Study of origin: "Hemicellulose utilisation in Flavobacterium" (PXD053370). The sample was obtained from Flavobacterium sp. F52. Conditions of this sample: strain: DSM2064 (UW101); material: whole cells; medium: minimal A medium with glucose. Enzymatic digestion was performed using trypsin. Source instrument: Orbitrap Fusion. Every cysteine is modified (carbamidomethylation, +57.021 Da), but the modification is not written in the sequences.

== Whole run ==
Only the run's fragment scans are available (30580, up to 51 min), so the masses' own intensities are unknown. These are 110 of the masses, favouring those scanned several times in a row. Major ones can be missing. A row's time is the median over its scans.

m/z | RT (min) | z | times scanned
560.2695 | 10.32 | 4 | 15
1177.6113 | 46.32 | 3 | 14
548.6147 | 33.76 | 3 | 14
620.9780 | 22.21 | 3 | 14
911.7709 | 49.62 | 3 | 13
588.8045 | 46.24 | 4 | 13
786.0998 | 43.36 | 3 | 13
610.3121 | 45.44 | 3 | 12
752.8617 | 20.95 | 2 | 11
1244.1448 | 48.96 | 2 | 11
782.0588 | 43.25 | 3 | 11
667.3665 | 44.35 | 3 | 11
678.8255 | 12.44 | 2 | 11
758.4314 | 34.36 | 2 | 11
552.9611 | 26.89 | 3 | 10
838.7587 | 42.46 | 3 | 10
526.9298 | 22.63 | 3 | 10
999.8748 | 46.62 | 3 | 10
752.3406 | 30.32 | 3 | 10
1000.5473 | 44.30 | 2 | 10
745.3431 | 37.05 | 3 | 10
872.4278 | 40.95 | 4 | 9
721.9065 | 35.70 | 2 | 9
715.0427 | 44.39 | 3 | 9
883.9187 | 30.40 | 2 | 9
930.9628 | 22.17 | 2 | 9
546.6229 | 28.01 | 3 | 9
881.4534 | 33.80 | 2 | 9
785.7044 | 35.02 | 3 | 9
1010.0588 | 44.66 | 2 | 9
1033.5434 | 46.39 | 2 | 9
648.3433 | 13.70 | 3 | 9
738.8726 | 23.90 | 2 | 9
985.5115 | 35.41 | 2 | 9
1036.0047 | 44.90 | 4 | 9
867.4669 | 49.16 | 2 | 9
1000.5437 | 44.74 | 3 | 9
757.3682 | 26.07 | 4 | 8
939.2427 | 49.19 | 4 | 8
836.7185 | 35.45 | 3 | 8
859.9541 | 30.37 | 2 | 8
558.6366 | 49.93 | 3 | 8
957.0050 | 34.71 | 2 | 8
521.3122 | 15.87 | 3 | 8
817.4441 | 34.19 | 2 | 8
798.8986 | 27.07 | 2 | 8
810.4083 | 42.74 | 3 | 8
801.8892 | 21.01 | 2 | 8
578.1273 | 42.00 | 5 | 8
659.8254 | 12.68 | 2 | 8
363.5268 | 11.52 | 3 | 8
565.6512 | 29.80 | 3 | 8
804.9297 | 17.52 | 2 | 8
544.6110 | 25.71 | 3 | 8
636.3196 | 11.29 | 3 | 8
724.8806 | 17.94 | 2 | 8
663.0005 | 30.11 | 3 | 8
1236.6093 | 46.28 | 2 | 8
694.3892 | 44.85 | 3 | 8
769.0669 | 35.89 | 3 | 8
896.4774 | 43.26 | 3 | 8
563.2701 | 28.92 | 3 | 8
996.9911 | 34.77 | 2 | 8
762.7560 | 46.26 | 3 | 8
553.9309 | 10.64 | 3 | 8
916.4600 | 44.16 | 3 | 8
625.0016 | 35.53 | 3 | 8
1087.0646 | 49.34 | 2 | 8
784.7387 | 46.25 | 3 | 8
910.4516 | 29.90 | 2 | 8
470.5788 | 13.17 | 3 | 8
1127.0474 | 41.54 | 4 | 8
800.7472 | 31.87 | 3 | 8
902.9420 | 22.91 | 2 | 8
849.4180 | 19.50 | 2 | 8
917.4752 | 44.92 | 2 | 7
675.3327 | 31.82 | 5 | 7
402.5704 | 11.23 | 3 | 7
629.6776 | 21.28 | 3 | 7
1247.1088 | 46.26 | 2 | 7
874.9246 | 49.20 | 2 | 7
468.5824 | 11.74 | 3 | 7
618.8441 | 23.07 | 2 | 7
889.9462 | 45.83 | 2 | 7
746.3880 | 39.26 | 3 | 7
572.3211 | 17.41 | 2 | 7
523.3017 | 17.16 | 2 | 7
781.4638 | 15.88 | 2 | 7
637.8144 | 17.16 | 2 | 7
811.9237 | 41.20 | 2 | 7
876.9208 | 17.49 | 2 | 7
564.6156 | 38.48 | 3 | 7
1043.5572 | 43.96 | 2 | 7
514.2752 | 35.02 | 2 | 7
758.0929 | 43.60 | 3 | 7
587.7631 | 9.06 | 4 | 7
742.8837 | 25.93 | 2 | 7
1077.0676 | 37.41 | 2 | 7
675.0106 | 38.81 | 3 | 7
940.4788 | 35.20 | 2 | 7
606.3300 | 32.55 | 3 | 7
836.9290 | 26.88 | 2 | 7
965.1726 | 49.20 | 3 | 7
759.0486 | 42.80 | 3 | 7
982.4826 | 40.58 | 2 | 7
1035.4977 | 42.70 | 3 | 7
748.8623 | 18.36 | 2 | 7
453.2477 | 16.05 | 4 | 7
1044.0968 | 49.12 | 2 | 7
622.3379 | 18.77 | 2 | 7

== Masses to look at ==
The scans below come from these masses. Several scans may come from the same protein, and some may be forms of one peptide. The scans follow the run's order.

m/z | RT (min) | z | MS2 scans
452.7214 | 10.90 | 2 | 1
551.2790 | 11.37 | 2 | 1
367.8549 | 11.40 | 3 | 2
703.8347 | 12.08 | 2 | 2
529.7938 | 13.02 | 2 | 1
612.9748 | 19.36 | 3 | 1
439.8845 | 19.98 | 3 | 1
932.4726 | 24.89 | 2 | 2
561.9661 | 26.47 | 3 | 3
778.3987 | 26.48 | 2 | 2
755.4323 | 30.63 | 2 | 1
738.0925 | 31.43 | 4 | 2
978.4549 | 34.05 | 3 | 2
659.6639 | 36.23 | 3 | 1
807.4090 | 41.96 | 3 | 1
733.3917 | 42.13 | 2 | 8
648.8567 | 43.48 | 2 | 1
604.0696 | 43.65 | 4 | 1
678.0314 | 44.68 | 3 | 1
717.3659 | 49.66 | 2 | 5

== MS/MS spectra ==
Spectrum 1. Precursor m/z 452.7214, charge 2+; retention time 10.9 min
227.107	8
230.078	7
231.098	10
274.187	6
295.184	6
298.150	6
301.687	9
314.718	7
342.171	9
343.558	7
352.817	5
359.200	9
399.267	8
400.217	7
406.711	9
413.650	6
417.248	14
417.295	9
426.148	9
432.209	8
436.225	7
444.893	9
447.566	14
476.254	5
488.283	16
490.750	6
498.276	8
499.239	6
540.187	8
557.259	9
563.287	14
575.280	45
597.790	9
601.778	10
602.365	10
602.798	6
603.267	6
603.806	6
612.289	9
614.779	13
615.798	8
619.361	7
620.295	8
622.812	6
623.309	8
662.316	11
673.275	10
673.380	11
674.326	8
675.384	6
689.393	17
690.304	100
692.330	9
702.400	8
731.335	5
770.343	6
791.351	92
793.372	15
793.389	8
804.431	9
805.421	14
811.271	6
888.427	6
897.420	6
Top candidate: LTDSEPSR
Chance of being right: 0.98
Alternative assignments: none in contention
Source protein: DNA 3'-5' helicase (SAMN02927916_2090, A0ABY0LNP6, Flavobacterium anhuiense)
Labelled peaks: 690.304 y6+; 791.351 y7+; 575.280 y5+; 673.275 y6-NH3+; 557.259 y5-H2O+; 342.171 y3-NH3+; 359.200 y3+

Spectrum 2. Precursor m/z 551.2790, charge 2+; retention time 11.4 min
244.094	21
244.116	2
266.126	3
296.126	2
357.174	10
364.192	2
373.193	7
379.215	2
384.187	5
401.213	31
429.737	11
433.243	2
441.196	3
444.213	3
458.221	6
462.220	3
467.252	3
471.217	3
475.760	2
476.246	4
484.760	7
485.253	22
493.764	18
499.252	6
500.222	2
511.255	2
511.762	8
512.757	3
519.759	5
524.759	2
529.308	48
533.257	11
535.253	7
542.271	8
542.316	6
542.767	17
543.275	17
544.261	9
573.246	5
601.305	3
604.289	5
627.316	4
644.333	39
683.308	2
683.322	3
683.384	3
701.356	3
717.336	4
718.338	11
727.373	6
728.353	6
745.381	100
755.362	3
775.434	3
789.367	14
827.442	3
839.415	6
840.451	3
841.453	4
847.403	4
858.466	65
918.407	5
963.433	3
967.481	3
Top candidate: DQLTDKPER
Chance of being right: 0.99
Alternative assignments: none in contention
Source protein: GTPase Era (era, A0A444W111, Flavobacterium anhuiense)
Labelled peaks: 745.381 y6+; 858.466 y7+; 529.308 y4+; 644.333 y5+; 401.213 y3+; 485.253 y8-NH3++; 244.094 b2+; 493.764 y8++; 542.767 prec-NH3++; 429.737 y7++; 357.174 b3+; 542.271 prec-H2O++; 373.193 y6++; 484.760 y8-H2O++; 458.221 b4+; 728.353 y6-NH3+; 727.373 y6-H2O+; 384.187 y3-NH3+; 573.246 b5+; 627.316 y5-NH3+; 441.196 b4-NH3+; 840.451 y7-H2O+; 364.192 y6-H2O++

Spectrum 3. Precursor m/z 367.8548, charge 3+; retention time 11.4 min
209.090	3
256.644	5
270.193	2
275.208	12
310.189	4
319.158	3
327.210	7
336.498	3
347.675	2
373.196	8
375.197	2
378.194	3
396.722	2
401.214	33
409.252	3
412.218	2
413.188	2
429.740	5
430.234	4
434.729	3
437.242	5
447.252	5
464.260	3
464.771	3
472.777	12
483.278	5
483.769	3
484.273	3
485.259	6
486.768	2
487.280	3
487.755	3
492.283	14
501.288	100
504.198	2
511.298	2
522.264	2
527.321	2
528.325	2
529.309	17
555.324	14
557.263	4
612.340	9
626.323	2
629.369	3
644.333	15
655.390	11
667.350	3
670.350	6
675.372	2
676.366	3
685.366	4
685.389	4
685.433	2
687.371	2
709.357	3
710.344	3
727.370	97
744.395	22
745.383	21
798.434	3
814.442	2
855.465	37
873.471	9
The same neutral mass as scan 2, at another charge and at about the same time. Shared peaks include scan 2's y3+, y4+, y5+, y6+, y6++ and y7++.
Top candidate: DQLTDKPER
Chance of being right: 0.99
Alternative assignments: none in contention
Source protein: GTPase Era (era, A0A444W111, Flavobacterium anhuiense)
Labelled peaks: 727.370 y6-H2O+; 401.214 y3+; 745.383 y6+; 529.309 y4+; 644.333 y5+; 373.196 y6++; 256.644 y4-NH3++; 429.740 y7++; 626.323 y5-H2O+; 511.298 y4-H2O+

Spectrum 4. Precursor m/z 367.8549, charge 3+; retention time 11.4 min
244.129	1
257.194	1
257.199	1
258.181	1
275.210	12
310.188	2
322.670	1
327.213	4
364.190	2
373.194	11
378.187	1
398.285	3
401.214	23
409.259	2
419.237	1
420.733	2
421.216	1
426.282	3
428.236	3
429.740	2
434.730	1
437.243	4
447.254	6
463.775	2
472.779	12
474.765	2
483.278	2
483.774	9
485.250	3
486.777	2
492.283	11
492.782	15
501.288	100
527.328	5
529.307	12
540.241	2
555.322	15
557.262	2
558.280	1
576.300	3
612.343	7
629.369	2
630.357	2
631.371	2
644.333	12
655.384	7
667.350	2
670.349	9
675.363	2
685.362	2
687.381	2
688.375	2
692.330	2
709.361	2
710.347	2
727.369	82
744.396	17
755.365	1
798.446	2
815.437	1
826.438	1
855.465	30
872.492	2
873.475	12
Same precursor as scan 3 and at about the same time. The peaks in common include that scan's y3+, y4+, y5+, y6++ and y7++.
Top candidate: DQLTDKPER
Chance of being right: 0.99
Alternative assignments: none in contention
Source protein: GTPase Era (era, A0A444W111, Flavobacterium anhuiense)
Labelled peaks: 727.369 y6-H2O+; 401.214 y3+; 644.333 y5+; 529.307 y4+; 373.194 y6++; 485.250 y8-NH3++; 364.190 y6-H2O++; 420.733 y7-H2O++; 429.740 y7++; 322.670 y5++
Another precursor seems to contribute: VGIRVEGDKK (3+, m/z 367.55): 426.282 b4+; 447.254 y4+; 576.300 y5+; 675.363 y6+; 826.438 b8+

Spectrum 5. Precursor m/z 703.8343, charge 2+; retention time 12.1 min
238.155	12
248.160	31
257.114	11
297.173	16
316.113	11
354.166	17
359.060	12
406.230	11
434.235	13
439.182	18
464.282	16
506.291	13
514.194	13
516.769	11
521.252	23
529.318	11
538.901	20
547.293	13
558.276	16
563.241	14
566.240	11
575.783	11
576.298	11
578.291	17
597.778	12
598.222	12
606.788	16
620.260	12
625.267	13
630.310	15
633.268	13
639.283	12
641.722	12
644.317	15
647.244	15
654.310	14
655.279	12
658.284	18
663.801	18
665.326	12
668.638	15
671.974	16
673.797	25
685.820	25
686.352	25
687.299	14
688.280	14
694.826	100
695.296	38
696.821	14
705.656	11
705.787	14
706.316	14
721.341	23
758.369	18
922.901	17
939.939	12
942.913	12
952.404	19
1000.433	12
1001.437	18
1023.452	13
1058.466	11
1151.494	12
Top candidate: SRQWQAEDGTTK
Chance of being right: 0.99
Alternative assignments: none in contention
Labelled peaks: 694.826 prec-H2O++; 248.160 y2+; 521.252 y5+; 721.341 y7+; 1001.437 b8+; 558.276 b4+; 633.268 y6-NH3+; 1058.466 b9+; 406.230 y4+; 316.113 int(AED)

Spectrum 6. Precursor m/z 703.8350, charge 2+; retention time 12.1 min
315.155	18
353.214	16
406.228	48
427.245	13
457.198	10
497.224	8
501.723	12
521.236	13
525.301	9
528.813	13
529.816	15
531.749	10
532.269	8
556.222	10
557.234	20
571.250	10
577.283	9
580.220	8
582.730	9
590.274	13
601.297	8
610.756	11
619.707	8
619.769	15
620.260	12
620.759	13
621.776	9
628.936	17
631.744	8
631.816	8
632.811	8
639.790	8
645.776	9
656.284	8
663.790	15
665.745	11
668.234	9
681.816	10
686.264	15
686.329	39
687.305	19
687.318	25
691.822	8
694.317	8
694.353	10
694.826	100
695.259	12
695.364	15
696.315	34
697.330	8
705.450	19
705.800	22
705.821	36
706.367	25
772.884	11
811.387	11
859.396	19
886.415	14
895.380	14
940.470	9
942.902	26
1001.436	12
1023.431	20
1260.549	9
Top candidate: SRQWQAEDGTTK
Chance of being right: 0.90
Alternative assignments: none in contention
Labelled peaks: 694.826 prec-H2O++; 406.228 y4+; 686.329 b5+; 886.415 b7+; 1001.436 b8+; 571.250 b10-H2O++; 1260.549 b11+; 621.776 b11-H2O++

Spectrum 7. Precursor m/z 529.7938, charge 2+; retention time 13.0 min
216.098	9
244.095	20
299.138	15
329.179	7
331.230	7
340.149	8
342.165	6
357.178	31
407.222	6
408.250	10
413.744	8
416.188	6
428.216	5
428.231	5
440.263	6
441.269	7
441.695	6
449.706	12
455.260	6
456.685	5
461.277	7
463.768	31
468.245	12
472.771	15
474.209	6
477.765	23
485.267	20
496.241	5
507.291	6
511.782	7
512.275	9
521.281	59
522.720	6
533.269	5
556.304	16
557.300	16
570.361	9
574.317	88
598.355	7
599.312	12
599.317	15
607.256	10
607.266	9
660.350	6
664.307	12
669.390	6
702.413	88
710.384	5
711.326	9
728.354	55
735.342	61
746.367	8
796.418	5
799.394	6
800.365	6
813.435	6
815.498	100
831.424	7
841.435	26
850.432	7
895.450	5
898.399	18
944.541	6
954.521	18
Top candidate: NELKNEIAK
Chance of being right: 0.99
Alternative assignments: none in contention
Labelled peaks: 815.498 y7+; 574.317 y5+; 702.413 y6+; 521.281 prec-NH3++; 728.354 b6+; 357.178 b3+; 463.768 y8-H2O++; 841.435 b7+; 485.267 b4+; 244.095 b2+; 557.300 y5-NH3+; 556.304 y5-H2O+; 472.771 y8++; 599.317 b5+; 468.245 b4-NH3+; 408.250 y7++; 216.098 a2+; 711.326 b6-NH3+; 340.149 b3-NH3+; 331.230 y3+; 329.179 a3+; 944.541 y8+; 895.450 b8-NH3+; 428.216 int(NEIA)

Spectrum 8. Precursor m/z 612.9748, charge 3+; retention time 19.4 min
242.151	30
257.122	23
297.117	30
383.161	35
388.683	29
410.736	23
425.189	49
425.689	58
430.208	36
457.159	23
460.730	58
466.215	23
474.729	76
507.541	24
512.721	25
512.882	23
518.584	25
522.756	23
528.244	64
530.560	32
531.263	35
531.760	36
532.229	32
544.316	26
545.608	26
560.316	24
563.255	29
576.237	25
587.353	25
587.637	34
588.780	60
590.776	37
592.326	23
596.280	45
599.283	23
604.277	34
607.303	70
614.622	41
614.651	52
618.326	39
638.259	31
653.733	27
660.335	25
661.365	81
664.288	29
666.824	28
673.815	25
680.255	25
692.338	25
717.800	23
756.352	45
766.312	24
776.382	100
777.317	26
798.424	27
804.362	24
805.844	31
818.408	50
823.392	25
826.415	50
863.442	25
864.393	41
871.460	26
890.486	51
Top candidate: NAQHFHNVLDTSVQAR
Chance of being right: 0.90
Alternative assignments: none in contention
Labelled peaks: 776.382 y7+; 661.365 y6+; 474.729 b8++; 607.303 prec-NH3+++; 588.780 b10++; 826.415 y14++; 425.189 b7++; 531.760 b9++ M+1; 531.263 b9++; 297.117 b3-NH3+; 871.460 y8-H2O+; 823.392 b15-NH3++; 673.815 b12-H2O++; 560.316 y5+; 522.756 b9-NH3++; 466.215 b8-NH3++

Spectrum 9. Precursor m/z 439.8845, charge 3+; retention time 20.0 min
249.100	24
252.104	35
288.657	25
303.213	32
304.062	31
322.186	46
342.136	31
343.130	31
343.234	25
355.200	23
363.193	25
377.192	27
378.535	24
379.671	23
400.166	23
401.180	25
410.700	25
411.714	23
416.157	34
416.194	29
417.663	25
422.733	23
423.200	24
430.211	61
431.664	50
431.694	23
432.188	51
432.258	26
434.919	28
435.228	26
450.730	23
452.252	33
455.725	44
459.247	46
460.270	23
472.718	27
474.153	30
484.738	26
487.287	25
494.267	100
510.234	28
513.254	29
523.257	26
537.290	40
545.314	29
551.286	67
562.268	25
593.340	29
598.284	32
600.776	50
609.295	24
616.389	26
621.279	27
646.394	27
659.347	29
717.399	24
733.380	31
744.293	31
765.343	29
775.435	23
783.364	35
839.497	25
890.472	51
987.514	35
Top candidate: TDNPDEFRVPK
Chance of being right: 0.99
Alternative assignments: none in contention
Labelled peaks: 494.267 y8++; 551.286 y9++; 890.472 y7+; 987.514 y8+; 646.394 y5+; 343.234 y3+; 775.435 y6+

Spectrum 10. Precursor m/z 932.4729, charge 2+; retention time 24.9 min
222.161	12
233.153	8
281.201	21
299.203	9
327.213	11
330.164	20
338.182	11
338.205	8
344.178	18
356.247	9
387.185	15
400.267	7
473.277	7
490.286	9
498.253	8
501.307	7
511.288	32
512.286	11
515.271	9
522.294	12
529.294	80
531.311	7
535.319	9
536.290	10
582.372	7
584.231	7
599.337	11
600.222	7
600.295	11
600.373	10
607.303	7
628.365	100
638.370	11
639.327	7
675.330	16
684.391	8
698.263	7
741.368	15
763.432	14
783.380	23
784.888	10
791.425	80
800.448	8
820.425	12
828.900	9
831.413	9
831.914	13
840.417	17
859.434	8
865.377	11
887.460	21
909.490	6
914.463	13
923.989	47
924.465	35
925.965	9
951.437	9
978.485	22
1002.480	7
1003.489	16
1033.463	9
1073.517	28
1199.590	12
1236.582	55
Top candidate: GKITEVYADSYFNTKK
Chance of being right: 0.90
Alternative assignments: none in contention
Labelled peaks: 628.365 b6+; 529.294 b5+; 791.425 b7+; 1236.582 y10+; 511.288 b5-H2O+; 1073.517 y9+; 783.380 y13++; 281.201 b3-H2O+; 887.460 y7+; 330.164 int(TEV); 344.178 int(ITE); 763.432 a7+; 831.914 y14-NH3++ M+1; 600.373 a6+; 831.413 y14-NH3++; 299.203 b3+; 490.286 y4+; 859.434 b15++; 473.277 y4-NH3+; 1002.480 y8+

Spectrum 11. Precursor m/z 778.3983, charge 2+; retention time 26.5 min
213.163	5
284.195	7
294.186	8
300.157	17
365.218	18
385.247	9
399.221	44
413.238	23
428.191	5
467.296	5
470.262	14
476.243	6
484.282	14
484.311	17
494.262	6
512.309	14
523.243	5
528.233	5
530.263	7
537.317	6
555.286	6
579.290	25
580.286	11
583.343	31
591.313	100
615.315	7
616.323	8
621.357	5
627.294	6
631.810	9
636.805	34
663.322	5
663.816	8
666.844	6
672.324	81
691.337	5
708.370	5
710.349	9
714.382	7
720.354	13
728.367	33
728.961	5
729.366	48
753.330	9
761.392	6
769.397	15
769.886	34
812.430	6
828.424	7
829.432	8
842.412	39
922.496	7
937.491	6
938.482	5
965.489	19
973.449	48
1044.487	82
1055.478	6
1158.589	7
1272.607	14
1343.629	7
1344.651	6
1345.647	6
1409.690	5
Top candidate: VLADLAMNHPEAFK
Chance of being right: 0.99
Alternative assignments: none in contention
Source protein: Large ribosomal subunit protein bL20 (rplT, A0AA94F3Z9, Flavobacterium columnare)
Labelled peaks: 591.313 y5+; 1044.487 y9+; 672.324 y12++; 973.449 y8+; 399.221 b4+; 842.412 y7+; 769.886 prec-NH3++; 636.805 y11++; 728.367 y6+; 583.343 b6+; 579.290 y10++; 413.238 int(LADL); 965.489 b9+; 365.218 y3+; 300.157 int(LAD); 484.311 a5+; 769.397 prec-H2O++; 512.309 b5+; 1272.607 y11+; 720.354 y13-NH3++; 710.349 y6-H2O+; 631.810 b12++; 663.816 y12-NH3++; 294.186 y2+; 714.382 b7+; 828.424 b8+; 284.195 b3+; 1343.629 y12+; 476.243 y4-H2O+; 494.262 y4+; 937.491 a9+; 213.163 b2+; 1409.690 b13+; 663.322 y12-H2O++

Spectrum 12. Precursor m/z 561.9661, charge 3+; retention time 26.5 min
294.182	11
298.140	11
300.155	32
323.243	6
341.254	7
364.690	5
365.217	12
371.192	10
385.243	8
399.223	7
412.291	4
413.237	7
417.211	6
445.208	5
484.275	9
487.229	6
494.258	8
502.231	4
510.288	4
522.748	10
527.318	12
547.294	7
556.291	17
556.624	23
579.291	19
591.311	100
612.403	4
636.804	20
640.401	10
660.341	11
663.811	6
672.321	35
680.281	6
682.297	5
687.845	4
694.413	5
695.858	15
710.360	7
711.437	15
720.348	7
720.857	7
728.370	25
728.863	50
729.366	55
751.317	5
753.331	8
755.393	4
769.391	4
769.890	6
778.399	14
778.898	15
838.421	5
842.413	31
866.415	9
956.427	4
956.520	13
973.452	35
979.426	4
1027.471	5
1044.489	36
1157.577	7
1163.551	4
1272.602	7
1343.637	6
Compared with scan 11, this peptide measures about 128.09 Da heavier. Recurring here: that scan's y7+, y8+, y9+, y10++, y11+, y11++, y12+ and y12++. Shifted by that mass: scan 11's b2+ to 341.254 (b3+ here), b3+ to 412.291 (b4+ here), b4+ to 527.318 (b5+ here), b5+ to 640.401 (b6+ here), b6+ to 711.437 (b7+ here).
Top candidate: KVLADLAMNHPEAFK
Chance of being right: 0.99
Alternative assignments: none in contention
Source protein: Large ribosomal subunit protein bL20 (rplT, A0AA94F3Z9, Flavobacterium columnare)
Labelled peaks: 591.311 y5+; 729.366 y13++ M+1; 728.863 y13++; 1044.489 y9+; 973.452 y8+; 672.321 y12++; 300.155 int(LAD); 842.413 y7+; 728.370 y6+; 556.624 prec-NH3+++ M+1; 636.804 y11++; 579.291 y10++; 556.291 prec-NH3+++; 778.898 y14++ M+1; 711.437 b7+; 695.858 b13++; 778.399 y14++; 956.520 b9+; 365.217 y3+; 527.318 b5+; 660.341 b12++; 298.140 int(PEA); 294.182 y2+; 522.748 y9++; 640.401 b6+; 371.192 int(ADLA); 494.258 y4+; 720.857 y13-NH3++ M+1; 341.254 b3+; 399.223 int(VLAD); 1157.577 y10+; 413.237 int(LADL); 720.348 y13-NH3++; 547.294 b10++; 1272.602 y11+; 710.360 y6-H2O+; 487.229 y8++; 663.811 y12-NH3++; 323.243 b3-H2O+; 769.890 y14-NH3++; 1343.637 y12+; 364.690 y6++; 445.208 int(PEAF); 694.413 b7-NH3+; 1027.471 y9-NH3+; 956.427 y8-NH3+; 412.291 b4+; 510.288 b5-NH3+; 612.403 a6+; 769.391 b14++

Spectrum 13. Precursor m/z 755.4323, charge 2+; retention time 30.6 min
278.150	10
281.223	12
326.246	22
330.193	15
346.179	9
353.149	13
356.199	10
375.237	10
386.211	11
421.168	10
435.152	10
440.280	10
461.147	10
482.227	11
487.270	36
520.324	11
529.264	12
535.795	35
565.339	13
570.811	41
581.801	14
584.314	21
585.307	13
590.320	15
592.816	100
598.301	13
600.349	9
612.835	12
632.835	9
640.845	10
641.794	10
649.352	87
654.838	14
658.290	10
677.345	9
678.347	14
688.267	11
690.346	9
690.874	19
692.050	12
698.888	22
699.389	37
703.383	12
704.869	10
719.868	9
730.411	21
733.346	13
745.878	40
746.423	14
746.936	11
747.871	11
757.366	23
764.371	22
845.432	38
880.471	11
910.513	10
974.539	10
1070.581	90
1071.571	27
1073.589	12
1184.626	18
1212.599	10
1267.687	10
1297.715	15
Top candidate: LVINPKDEEALIR
Chance of being right: 0.85
Alternative assignments: LVLNPKDEEALIR (0.15)
Source protein: DNA 3'-5' helicase (SAMN02927916_2090, A0ABY0LNP6, Flavobacterium anhuiense)
Labelled peaks (top candidate): 592.816 y10++; 1070.581 y9+; 649.352 y11++; 845.432 y7+; 699.389 y12++ M+1; 487.270 y8++; 535.795 y9++; 326.246 b3+; 698.888 y12++; 584.314 y10-NH3++; 730.411 y6+; 1184.626 y10+; 1297.715 y11+; 746.423 prec-H2O++; 746.936 prec-NH3++; 640.845 y11-NH3++; 440.280 b4+

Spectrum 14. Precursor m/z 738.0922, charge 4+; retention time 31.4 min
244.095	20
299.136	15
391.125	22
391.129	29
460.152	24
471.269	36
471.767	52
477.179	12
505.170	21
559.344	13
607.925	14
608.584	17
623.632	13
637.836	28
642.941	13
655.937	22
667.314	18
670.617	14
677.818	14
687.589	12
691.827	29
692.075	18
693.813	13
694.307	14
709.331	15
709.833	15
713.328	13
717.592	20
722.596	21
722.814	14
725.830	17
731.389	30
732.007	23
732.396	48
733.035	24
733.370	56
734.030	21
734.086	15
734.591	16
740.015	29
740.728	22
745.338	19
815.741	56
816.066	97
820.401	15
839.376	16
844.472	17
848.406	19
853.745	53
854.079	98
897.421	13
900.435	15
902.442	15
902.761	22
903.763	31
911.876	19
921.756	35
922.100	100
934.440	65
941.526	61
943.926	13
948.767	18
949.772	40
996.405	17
Top candidate: DAGM[Oxidation]NPEDVDHINTHGTSTPLGDVAELK
Chance of being right: 0.90
Alternative assignments: none in contention
Labelled peaks: 854.079 y24+++ M+1; 941.526 y9+; 815.741 y23+++; 853.745 y24+++; 471.269 y9++; 921.756 y26+++; 731.389 y7+; 391.129 b4+; 902.761 y25+++; 505.170 b5+; 244.095 b3+; 844.472 y8+; 996.405 b19-NH3++; 709.331 y27++++; 559.344 y5+; 477.179 a5+

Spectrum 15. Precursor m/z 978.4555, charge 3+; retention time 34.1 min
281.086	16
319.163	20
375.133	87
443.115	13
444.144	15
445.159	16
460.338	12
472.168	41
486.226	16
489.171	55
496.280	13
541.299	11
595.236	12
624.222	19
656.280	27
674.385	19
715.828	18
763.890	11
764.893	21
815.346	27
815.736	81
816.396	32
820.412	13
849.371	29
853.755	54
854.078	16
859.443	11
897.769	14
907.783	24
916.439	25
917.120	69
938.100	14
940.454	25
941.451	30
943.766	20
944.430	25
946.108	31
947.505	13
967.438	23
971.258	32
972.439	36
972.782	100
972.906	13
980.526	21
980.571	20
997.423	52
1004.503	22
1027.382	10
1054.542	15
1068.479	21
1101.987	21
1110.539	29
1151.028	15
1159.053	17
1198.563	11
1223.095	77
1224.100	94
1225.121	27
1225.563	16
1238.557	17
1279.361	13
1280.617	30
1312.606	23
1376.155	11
Against scan 14, the neutral mass is about 16.00 Da lighter. Shifted by that mass, divided by the ion's charge: scan 14's b4+ to 375.133, b5+ to 489.171, y26+++ to 916.439.
Top candidate: DAGMNPEDVDHINTHGTSTPLGDVAELK
Chance of being right: 0.60
Alternative assignments: none in contention
Labelled peaks: 972.782 prec-NH3+++; 375.133 b4+; 1223.095 y23++; 489.171 b5+; 972.439 prec-H2O+++; 815.346 b15-NH3++; 916.439 y26+++; 1101.987 b21++; 674.385 y6+; 820.412 y16++; 1027.382 b10-NH3+

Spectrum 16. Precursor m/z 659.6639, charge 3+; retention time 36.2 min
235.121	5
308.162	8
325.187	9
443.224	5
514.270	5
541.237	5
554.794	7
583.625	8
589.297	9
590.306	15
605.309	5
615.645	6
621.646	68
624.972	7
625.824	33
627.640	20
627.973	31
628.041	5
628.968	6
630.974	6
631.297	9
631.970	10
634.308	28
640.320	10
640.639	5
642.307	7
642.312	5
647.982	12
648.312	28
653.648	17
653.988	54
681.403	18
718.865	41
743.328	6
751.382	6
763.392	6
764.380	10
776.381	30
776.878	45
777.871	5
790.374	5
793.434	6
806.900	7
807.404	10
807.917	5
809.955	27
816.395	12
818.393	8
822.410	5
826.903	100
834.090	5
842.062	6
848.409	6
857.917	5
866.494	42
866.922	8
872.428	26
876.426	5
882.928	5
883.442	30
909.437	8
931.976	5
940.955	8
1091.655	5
Top candidate: NPITDWAAYEDKLRER
Chance of being right: 0.99
Alternative assignments: none in contention
Labelled peaks: 826.903 y13++; 621.646 y15+++; 653.988 prec-NH3+++; 776.878 y12++ M+1; 718.865 y11++; 625.824 y10++; 883.442 y14++; 776.381 y12++; 590.306 y9++; 589.297 y14+++; 325.187 b3+; 818.393 y13-NH3++; 308.162 b3-NH3+; 554.794 y8++; 931.976 y15++

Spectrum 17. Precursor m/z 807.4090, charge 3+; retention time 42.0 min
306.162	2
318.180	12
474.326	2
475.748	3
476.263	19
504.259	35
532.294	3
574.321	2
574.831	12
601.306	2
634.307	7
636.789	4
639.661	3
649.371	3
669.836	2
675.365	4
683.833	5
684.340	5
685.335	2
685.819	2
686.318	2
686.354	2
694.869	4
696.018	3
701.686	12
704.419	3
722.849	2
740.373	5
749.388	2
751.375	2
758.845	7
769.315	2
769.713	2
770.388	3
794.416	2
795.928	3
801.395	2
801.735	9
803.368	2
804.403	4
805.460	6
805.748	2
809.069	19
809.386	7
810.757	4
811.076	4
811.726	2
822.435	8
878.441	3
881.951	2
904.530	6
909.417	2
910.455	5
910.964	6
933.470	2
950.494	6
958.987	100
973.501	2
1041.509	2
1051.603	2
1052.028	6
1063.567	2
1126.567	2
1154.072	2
Top candidate: LGFWPGGDRDGNPFVTTEITLK
Chance of being right: 0.99
Alternative assignments: none in contention
Labelled peaks: 958.987 y18++; 504.259 b4+; 476.263 a4+; 318.180 b3+; 701.686 y19+++; 574.831 y10++; 801.735 prec-NH3+++; 758.845 b14++; 910.964 y17++ M+1; 904.530 y8+; 1052.028 y19++; 805.460 y7+; 910.455 y17++; 636.789 b12++; 704.419 y6+; 795.928 y14++; 1154.072 y21++; 1051.603 y9+; 801.395 prec-H2O+++; 474.326 y4+; 909.417 b17++; 601.306 b5+; 881.951 y16++; 769.713 y21+++

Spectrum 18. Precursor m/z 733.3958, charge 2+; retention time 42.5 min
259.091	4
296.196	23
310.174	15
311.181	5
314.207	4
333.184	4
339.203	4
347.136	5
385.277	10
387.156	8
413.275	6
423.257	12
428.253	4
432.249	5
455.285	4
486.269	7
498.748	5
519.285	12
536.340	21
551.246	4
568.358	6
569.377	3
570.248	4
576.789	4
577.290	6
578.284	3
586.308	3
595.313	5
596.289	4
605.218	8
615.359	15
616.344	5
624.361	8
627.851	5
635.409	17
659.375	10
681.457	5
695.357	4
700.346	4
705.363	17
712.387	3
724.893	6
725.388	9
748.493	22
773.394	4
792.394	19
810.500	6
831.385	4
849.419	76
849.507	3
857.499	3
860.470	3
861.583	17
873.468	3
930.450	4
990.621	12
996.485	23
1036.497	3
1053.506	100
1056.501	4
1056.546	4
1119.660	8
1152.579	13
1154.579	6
Top candidate: MSQEELLVLIYK
Chance of being right: 0.90
Alternative assignments: none in contention
Source protein: RNA polymerase sigma factor (NU08_2319, A0A444VYT8, Flavobacterium anhuiense)
Labelled peaks: 748.493 y6+; 536.340 y4+; 635.409 y5+; 310.174 y2+; 615.359 y10-H2O++; 423.257 y3+; 990.621 y8+; 624.361 y10++; 1119.660 y9+; 605.218 b5+; 347.136 b3+; 831.385 b7+; 930.450 b8+; 455.285 int(ELLV)
Another precursor seems to contribute: ISLVGFGSWSVSAR (2+, m/z 733.39): 314.207 b3+; 333.184 y3+; 413.275 b4+; 519.285 y5+; 705.363 y6+; 792.394 y7+; 849.419 y8+; 996.485 y9+; 1053.506 y10+

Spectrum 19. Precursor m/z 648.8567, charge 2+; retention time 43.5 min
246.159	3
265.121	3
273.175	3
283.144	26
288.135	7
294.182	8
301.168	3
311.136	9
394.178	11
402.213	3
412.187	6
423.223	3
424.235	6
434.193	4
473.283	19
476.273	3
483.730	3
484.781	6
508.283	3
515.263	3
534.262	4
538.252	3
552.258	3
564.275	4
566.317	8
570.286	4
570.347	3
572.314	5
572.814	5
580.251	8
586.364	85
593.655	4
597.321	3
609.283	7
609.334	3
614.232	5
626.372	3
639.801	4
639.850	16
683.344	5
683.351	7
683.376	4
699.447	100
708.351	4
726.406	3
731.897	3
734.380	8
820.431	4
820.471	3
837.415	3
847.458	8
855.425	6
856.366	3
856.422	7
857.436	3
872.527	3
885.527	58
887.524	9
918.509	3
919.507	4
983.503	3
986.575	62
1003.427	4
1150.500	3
Top candidate: FYTWILNIAR
Chance of being right: 0.99
Alternative assignments: none in contention
Source protein: RNA polymerase sigma factor (NU08_2319, A0A444VYT8, Flavobacterium anhuiense)
Labelled peaks: 699.447 y6+; 586.364 y5+; 986.575 y8+; 885.527 y7+; 283.144 a2+; 473.283 y4+; 639.850 prec-H2O++; 394.178 b3-H2O+; 311.136 b2+; 580.251 b4-H2O+; 566.317 y9-H2O++; 288.135 int(TW); 484.781 y8-H2O++; 412.187 b3+; 246.159 y2+

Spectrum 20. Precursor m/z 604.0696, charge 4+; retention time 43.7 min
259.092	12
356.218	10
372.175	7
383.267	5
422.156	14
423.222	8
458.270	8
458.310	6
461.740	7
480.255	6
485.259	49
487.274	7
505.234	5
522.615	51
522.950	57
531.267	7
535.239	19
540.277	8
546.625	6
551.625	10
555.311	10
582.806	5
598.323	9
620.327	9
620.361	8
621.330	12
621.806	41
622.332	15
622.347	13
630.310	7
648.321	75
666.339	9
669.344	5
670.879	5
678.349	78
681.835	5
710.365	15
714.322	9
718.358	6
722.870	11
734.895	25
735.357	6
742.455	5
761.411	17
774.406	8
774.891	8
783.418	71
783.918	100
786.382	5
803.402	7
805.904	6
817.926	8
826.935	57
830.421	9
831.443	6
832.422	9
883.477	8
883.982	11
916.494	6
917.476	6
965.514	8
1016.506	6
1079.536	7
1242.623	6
Top candidate: IIEEYISPIIYYLHDKFEK
Chance of being right: 0.99
Alternative assignments: none in contention
Labelled peaks: 783.918 y12++ M+1; 678.349 y10++; 648.321 b5+; 783.418 y12++; 522.950 y12+++ M+1; 826.935 y13++; 522.615 y12+++; 485.259 b4+; 621.806 y9++; 734.895 y11++; 535.239 int(IEEY); 761.411 b6+; 422.156 int(EEY); 259.092 int(EE); 883.982 y14++ M+1; 551.625 y13+++; 356.218 b3+; 620.327 a5+; 666.339 y5+; 830.421 b7-H2O+; 883.477 y14++; 423.222 y3+; 774.406 y12-H2O++; 817.926 y13-H2O++; 540.277 y8++; 531.267 y8-H2O++; 372.175 int(IEE); 1079.536 y8+; 630.310 b5-H2O+; 803.402 y6+; 916.494 y7+; 1242.623 y9+; 669.344 y10-H2O++; 786.382 y6-NH3+

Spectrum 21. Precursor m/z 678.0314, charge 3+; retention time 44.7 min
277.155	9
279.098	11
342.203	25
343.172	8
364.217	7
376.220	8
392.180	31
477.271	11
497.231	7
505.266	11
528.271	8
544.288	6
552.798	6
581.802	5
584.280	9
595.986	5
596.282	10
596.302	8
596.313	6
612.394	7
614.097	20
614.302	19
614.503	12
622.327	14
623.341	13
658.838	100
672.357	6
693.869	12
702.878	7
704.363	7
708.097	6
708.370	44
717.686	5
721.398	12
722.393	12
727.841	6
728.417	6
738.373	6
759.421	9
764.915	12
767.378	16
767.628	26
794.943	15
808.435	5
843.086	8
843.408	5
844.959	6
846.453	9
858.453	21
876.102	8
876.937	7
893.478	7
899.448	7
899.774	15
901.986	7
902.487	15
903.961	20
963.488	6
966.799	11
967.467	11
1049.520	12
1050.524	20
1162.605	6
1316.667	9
Top candidate: unidentified
A peptide near this m/z would explain some peaks: LLDYIVPDFVHVLYNGR (3+, m/z 678.36): 342.203 b3+; 505.266 b4+; 622.327 y5+; 721.398 y6+; 858.453 y7+; 1316.667 y11+

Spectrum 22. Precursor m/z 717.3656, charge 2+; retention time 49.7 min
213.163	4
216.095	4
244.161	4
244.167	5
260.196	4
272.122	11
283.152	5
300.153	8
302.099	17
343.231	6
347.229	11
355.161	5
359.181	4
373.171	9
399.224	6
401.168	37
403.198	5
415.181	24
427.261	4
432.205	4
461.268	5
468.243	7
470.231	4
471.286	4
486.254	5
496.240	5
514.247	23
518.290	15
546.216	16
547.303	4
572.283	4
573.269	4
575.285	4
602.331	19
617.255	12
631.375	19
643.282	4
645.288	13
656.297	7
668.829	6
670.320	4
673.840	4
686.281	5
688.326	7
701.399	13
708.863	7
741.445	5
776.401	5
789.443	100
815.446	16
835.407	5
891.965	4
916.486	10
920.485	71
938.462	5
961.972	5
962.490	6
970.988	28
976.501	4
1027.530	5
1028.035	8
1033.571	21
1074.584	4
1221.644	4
Top candidate: VDGELMASLGNSIK
Chance of being right: 0.99
Alternative assignments: none in contention
Labelled peaks: 789.443 y8+; 920.485 y9+; 401.168 b4+; 415.181 int(DGEL); 514.247 b5+; 1033.571 y10+; 631.375 y6+; 302.099 int(DGE); 518.290 y5+; 645.288 b6+; 347.229 y3+; 272.122 b3+; 373.171 a4+; 300.153 int(GEL); 708.863 prec-NH3++; 486.254 a5+; 461.268 y4+; 496.240 b5-H2O+; 403.198 int(LMAS); 260.196 y2+

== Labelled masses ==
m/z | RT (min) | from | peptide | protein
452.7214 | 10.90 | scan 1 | LTDSEPSR | DNA 3'-5' helicase (A0ABY0LNP6)
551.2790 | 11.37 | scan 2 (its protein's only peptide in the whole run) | DQLTDKPER | era (rests on one peptide)
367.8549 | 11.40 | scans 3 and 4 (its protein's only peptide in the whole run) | DQLTDKPER | era (rests on one peptide)
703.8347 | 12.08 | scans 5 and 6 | SRQWQAEDGTTK | -
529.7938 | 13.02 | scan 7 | NELKNEIAK | -
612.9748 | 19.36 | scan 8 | NAQHFHNVLDTSVQAR | -
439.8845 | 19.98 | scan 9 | TDNPDEFRVPK | -
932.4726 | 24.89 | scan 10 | GKITEVYADSYFNTKK | -
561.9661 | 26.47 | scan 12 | KVLADLAMNHPEAFK | rplT
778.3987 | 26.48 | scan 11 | VLADLAMNHPEAFK | rplT
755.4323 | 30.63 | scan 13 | LVINPKDEEALIR | DNA 3'-5' helicase (A0ABY0LNP6)
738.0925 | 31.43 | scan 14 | DAGM[Oxidation]NPEDVDHINTHGTSTPLGDVAELK | -
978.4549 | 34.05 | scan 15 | DAGMNPEDVDHINTHGTSTPLGDVAELK (uncertain) | -
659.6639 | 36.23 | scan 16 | NPITDWAAYEDKLRER | -
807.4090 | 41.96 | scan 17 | LGFWPGGDRDGNPFVTTEITLK | -
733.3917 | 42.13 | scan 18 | MSQEELLVLIYK | RNA polymerase sigma factor (A0A444VYT8)
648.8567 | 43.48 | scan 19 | FYTWILNIAR | RNA polymerase sigma factor (A0A444VYT8)
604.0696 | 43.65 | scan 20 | IIEEYISPIIYYLHDKFEK | -
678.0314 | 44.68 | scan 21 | no label | -
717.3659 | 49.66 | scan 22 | VDGELMASLGNSIK | -

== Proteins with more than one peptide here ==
- Scans 1 and 13: 2 peptides of DNA 3'-5' helicase (SAMN02927916_2090, A0ABY0LNP6, Flavobacterium anhuiense). These scans cover residues 403-415 and 633-640 of its 778 residues.
- Scans 11 and 12: 2 peptides of Large ribosomal subunit protein bL20 (rplT, A0AA94F3Z9, Flavobacterium columnare). These scans cover residues 93-107 of its 114 residues.
- Scans 18 and 19: 2 peptides of RNA polymerase sigma factor (NU08_2319, A0A444VYT8, Flavobacterium anhuiense). These scans cover residues 1-12 and 68-77 of its 176 residues.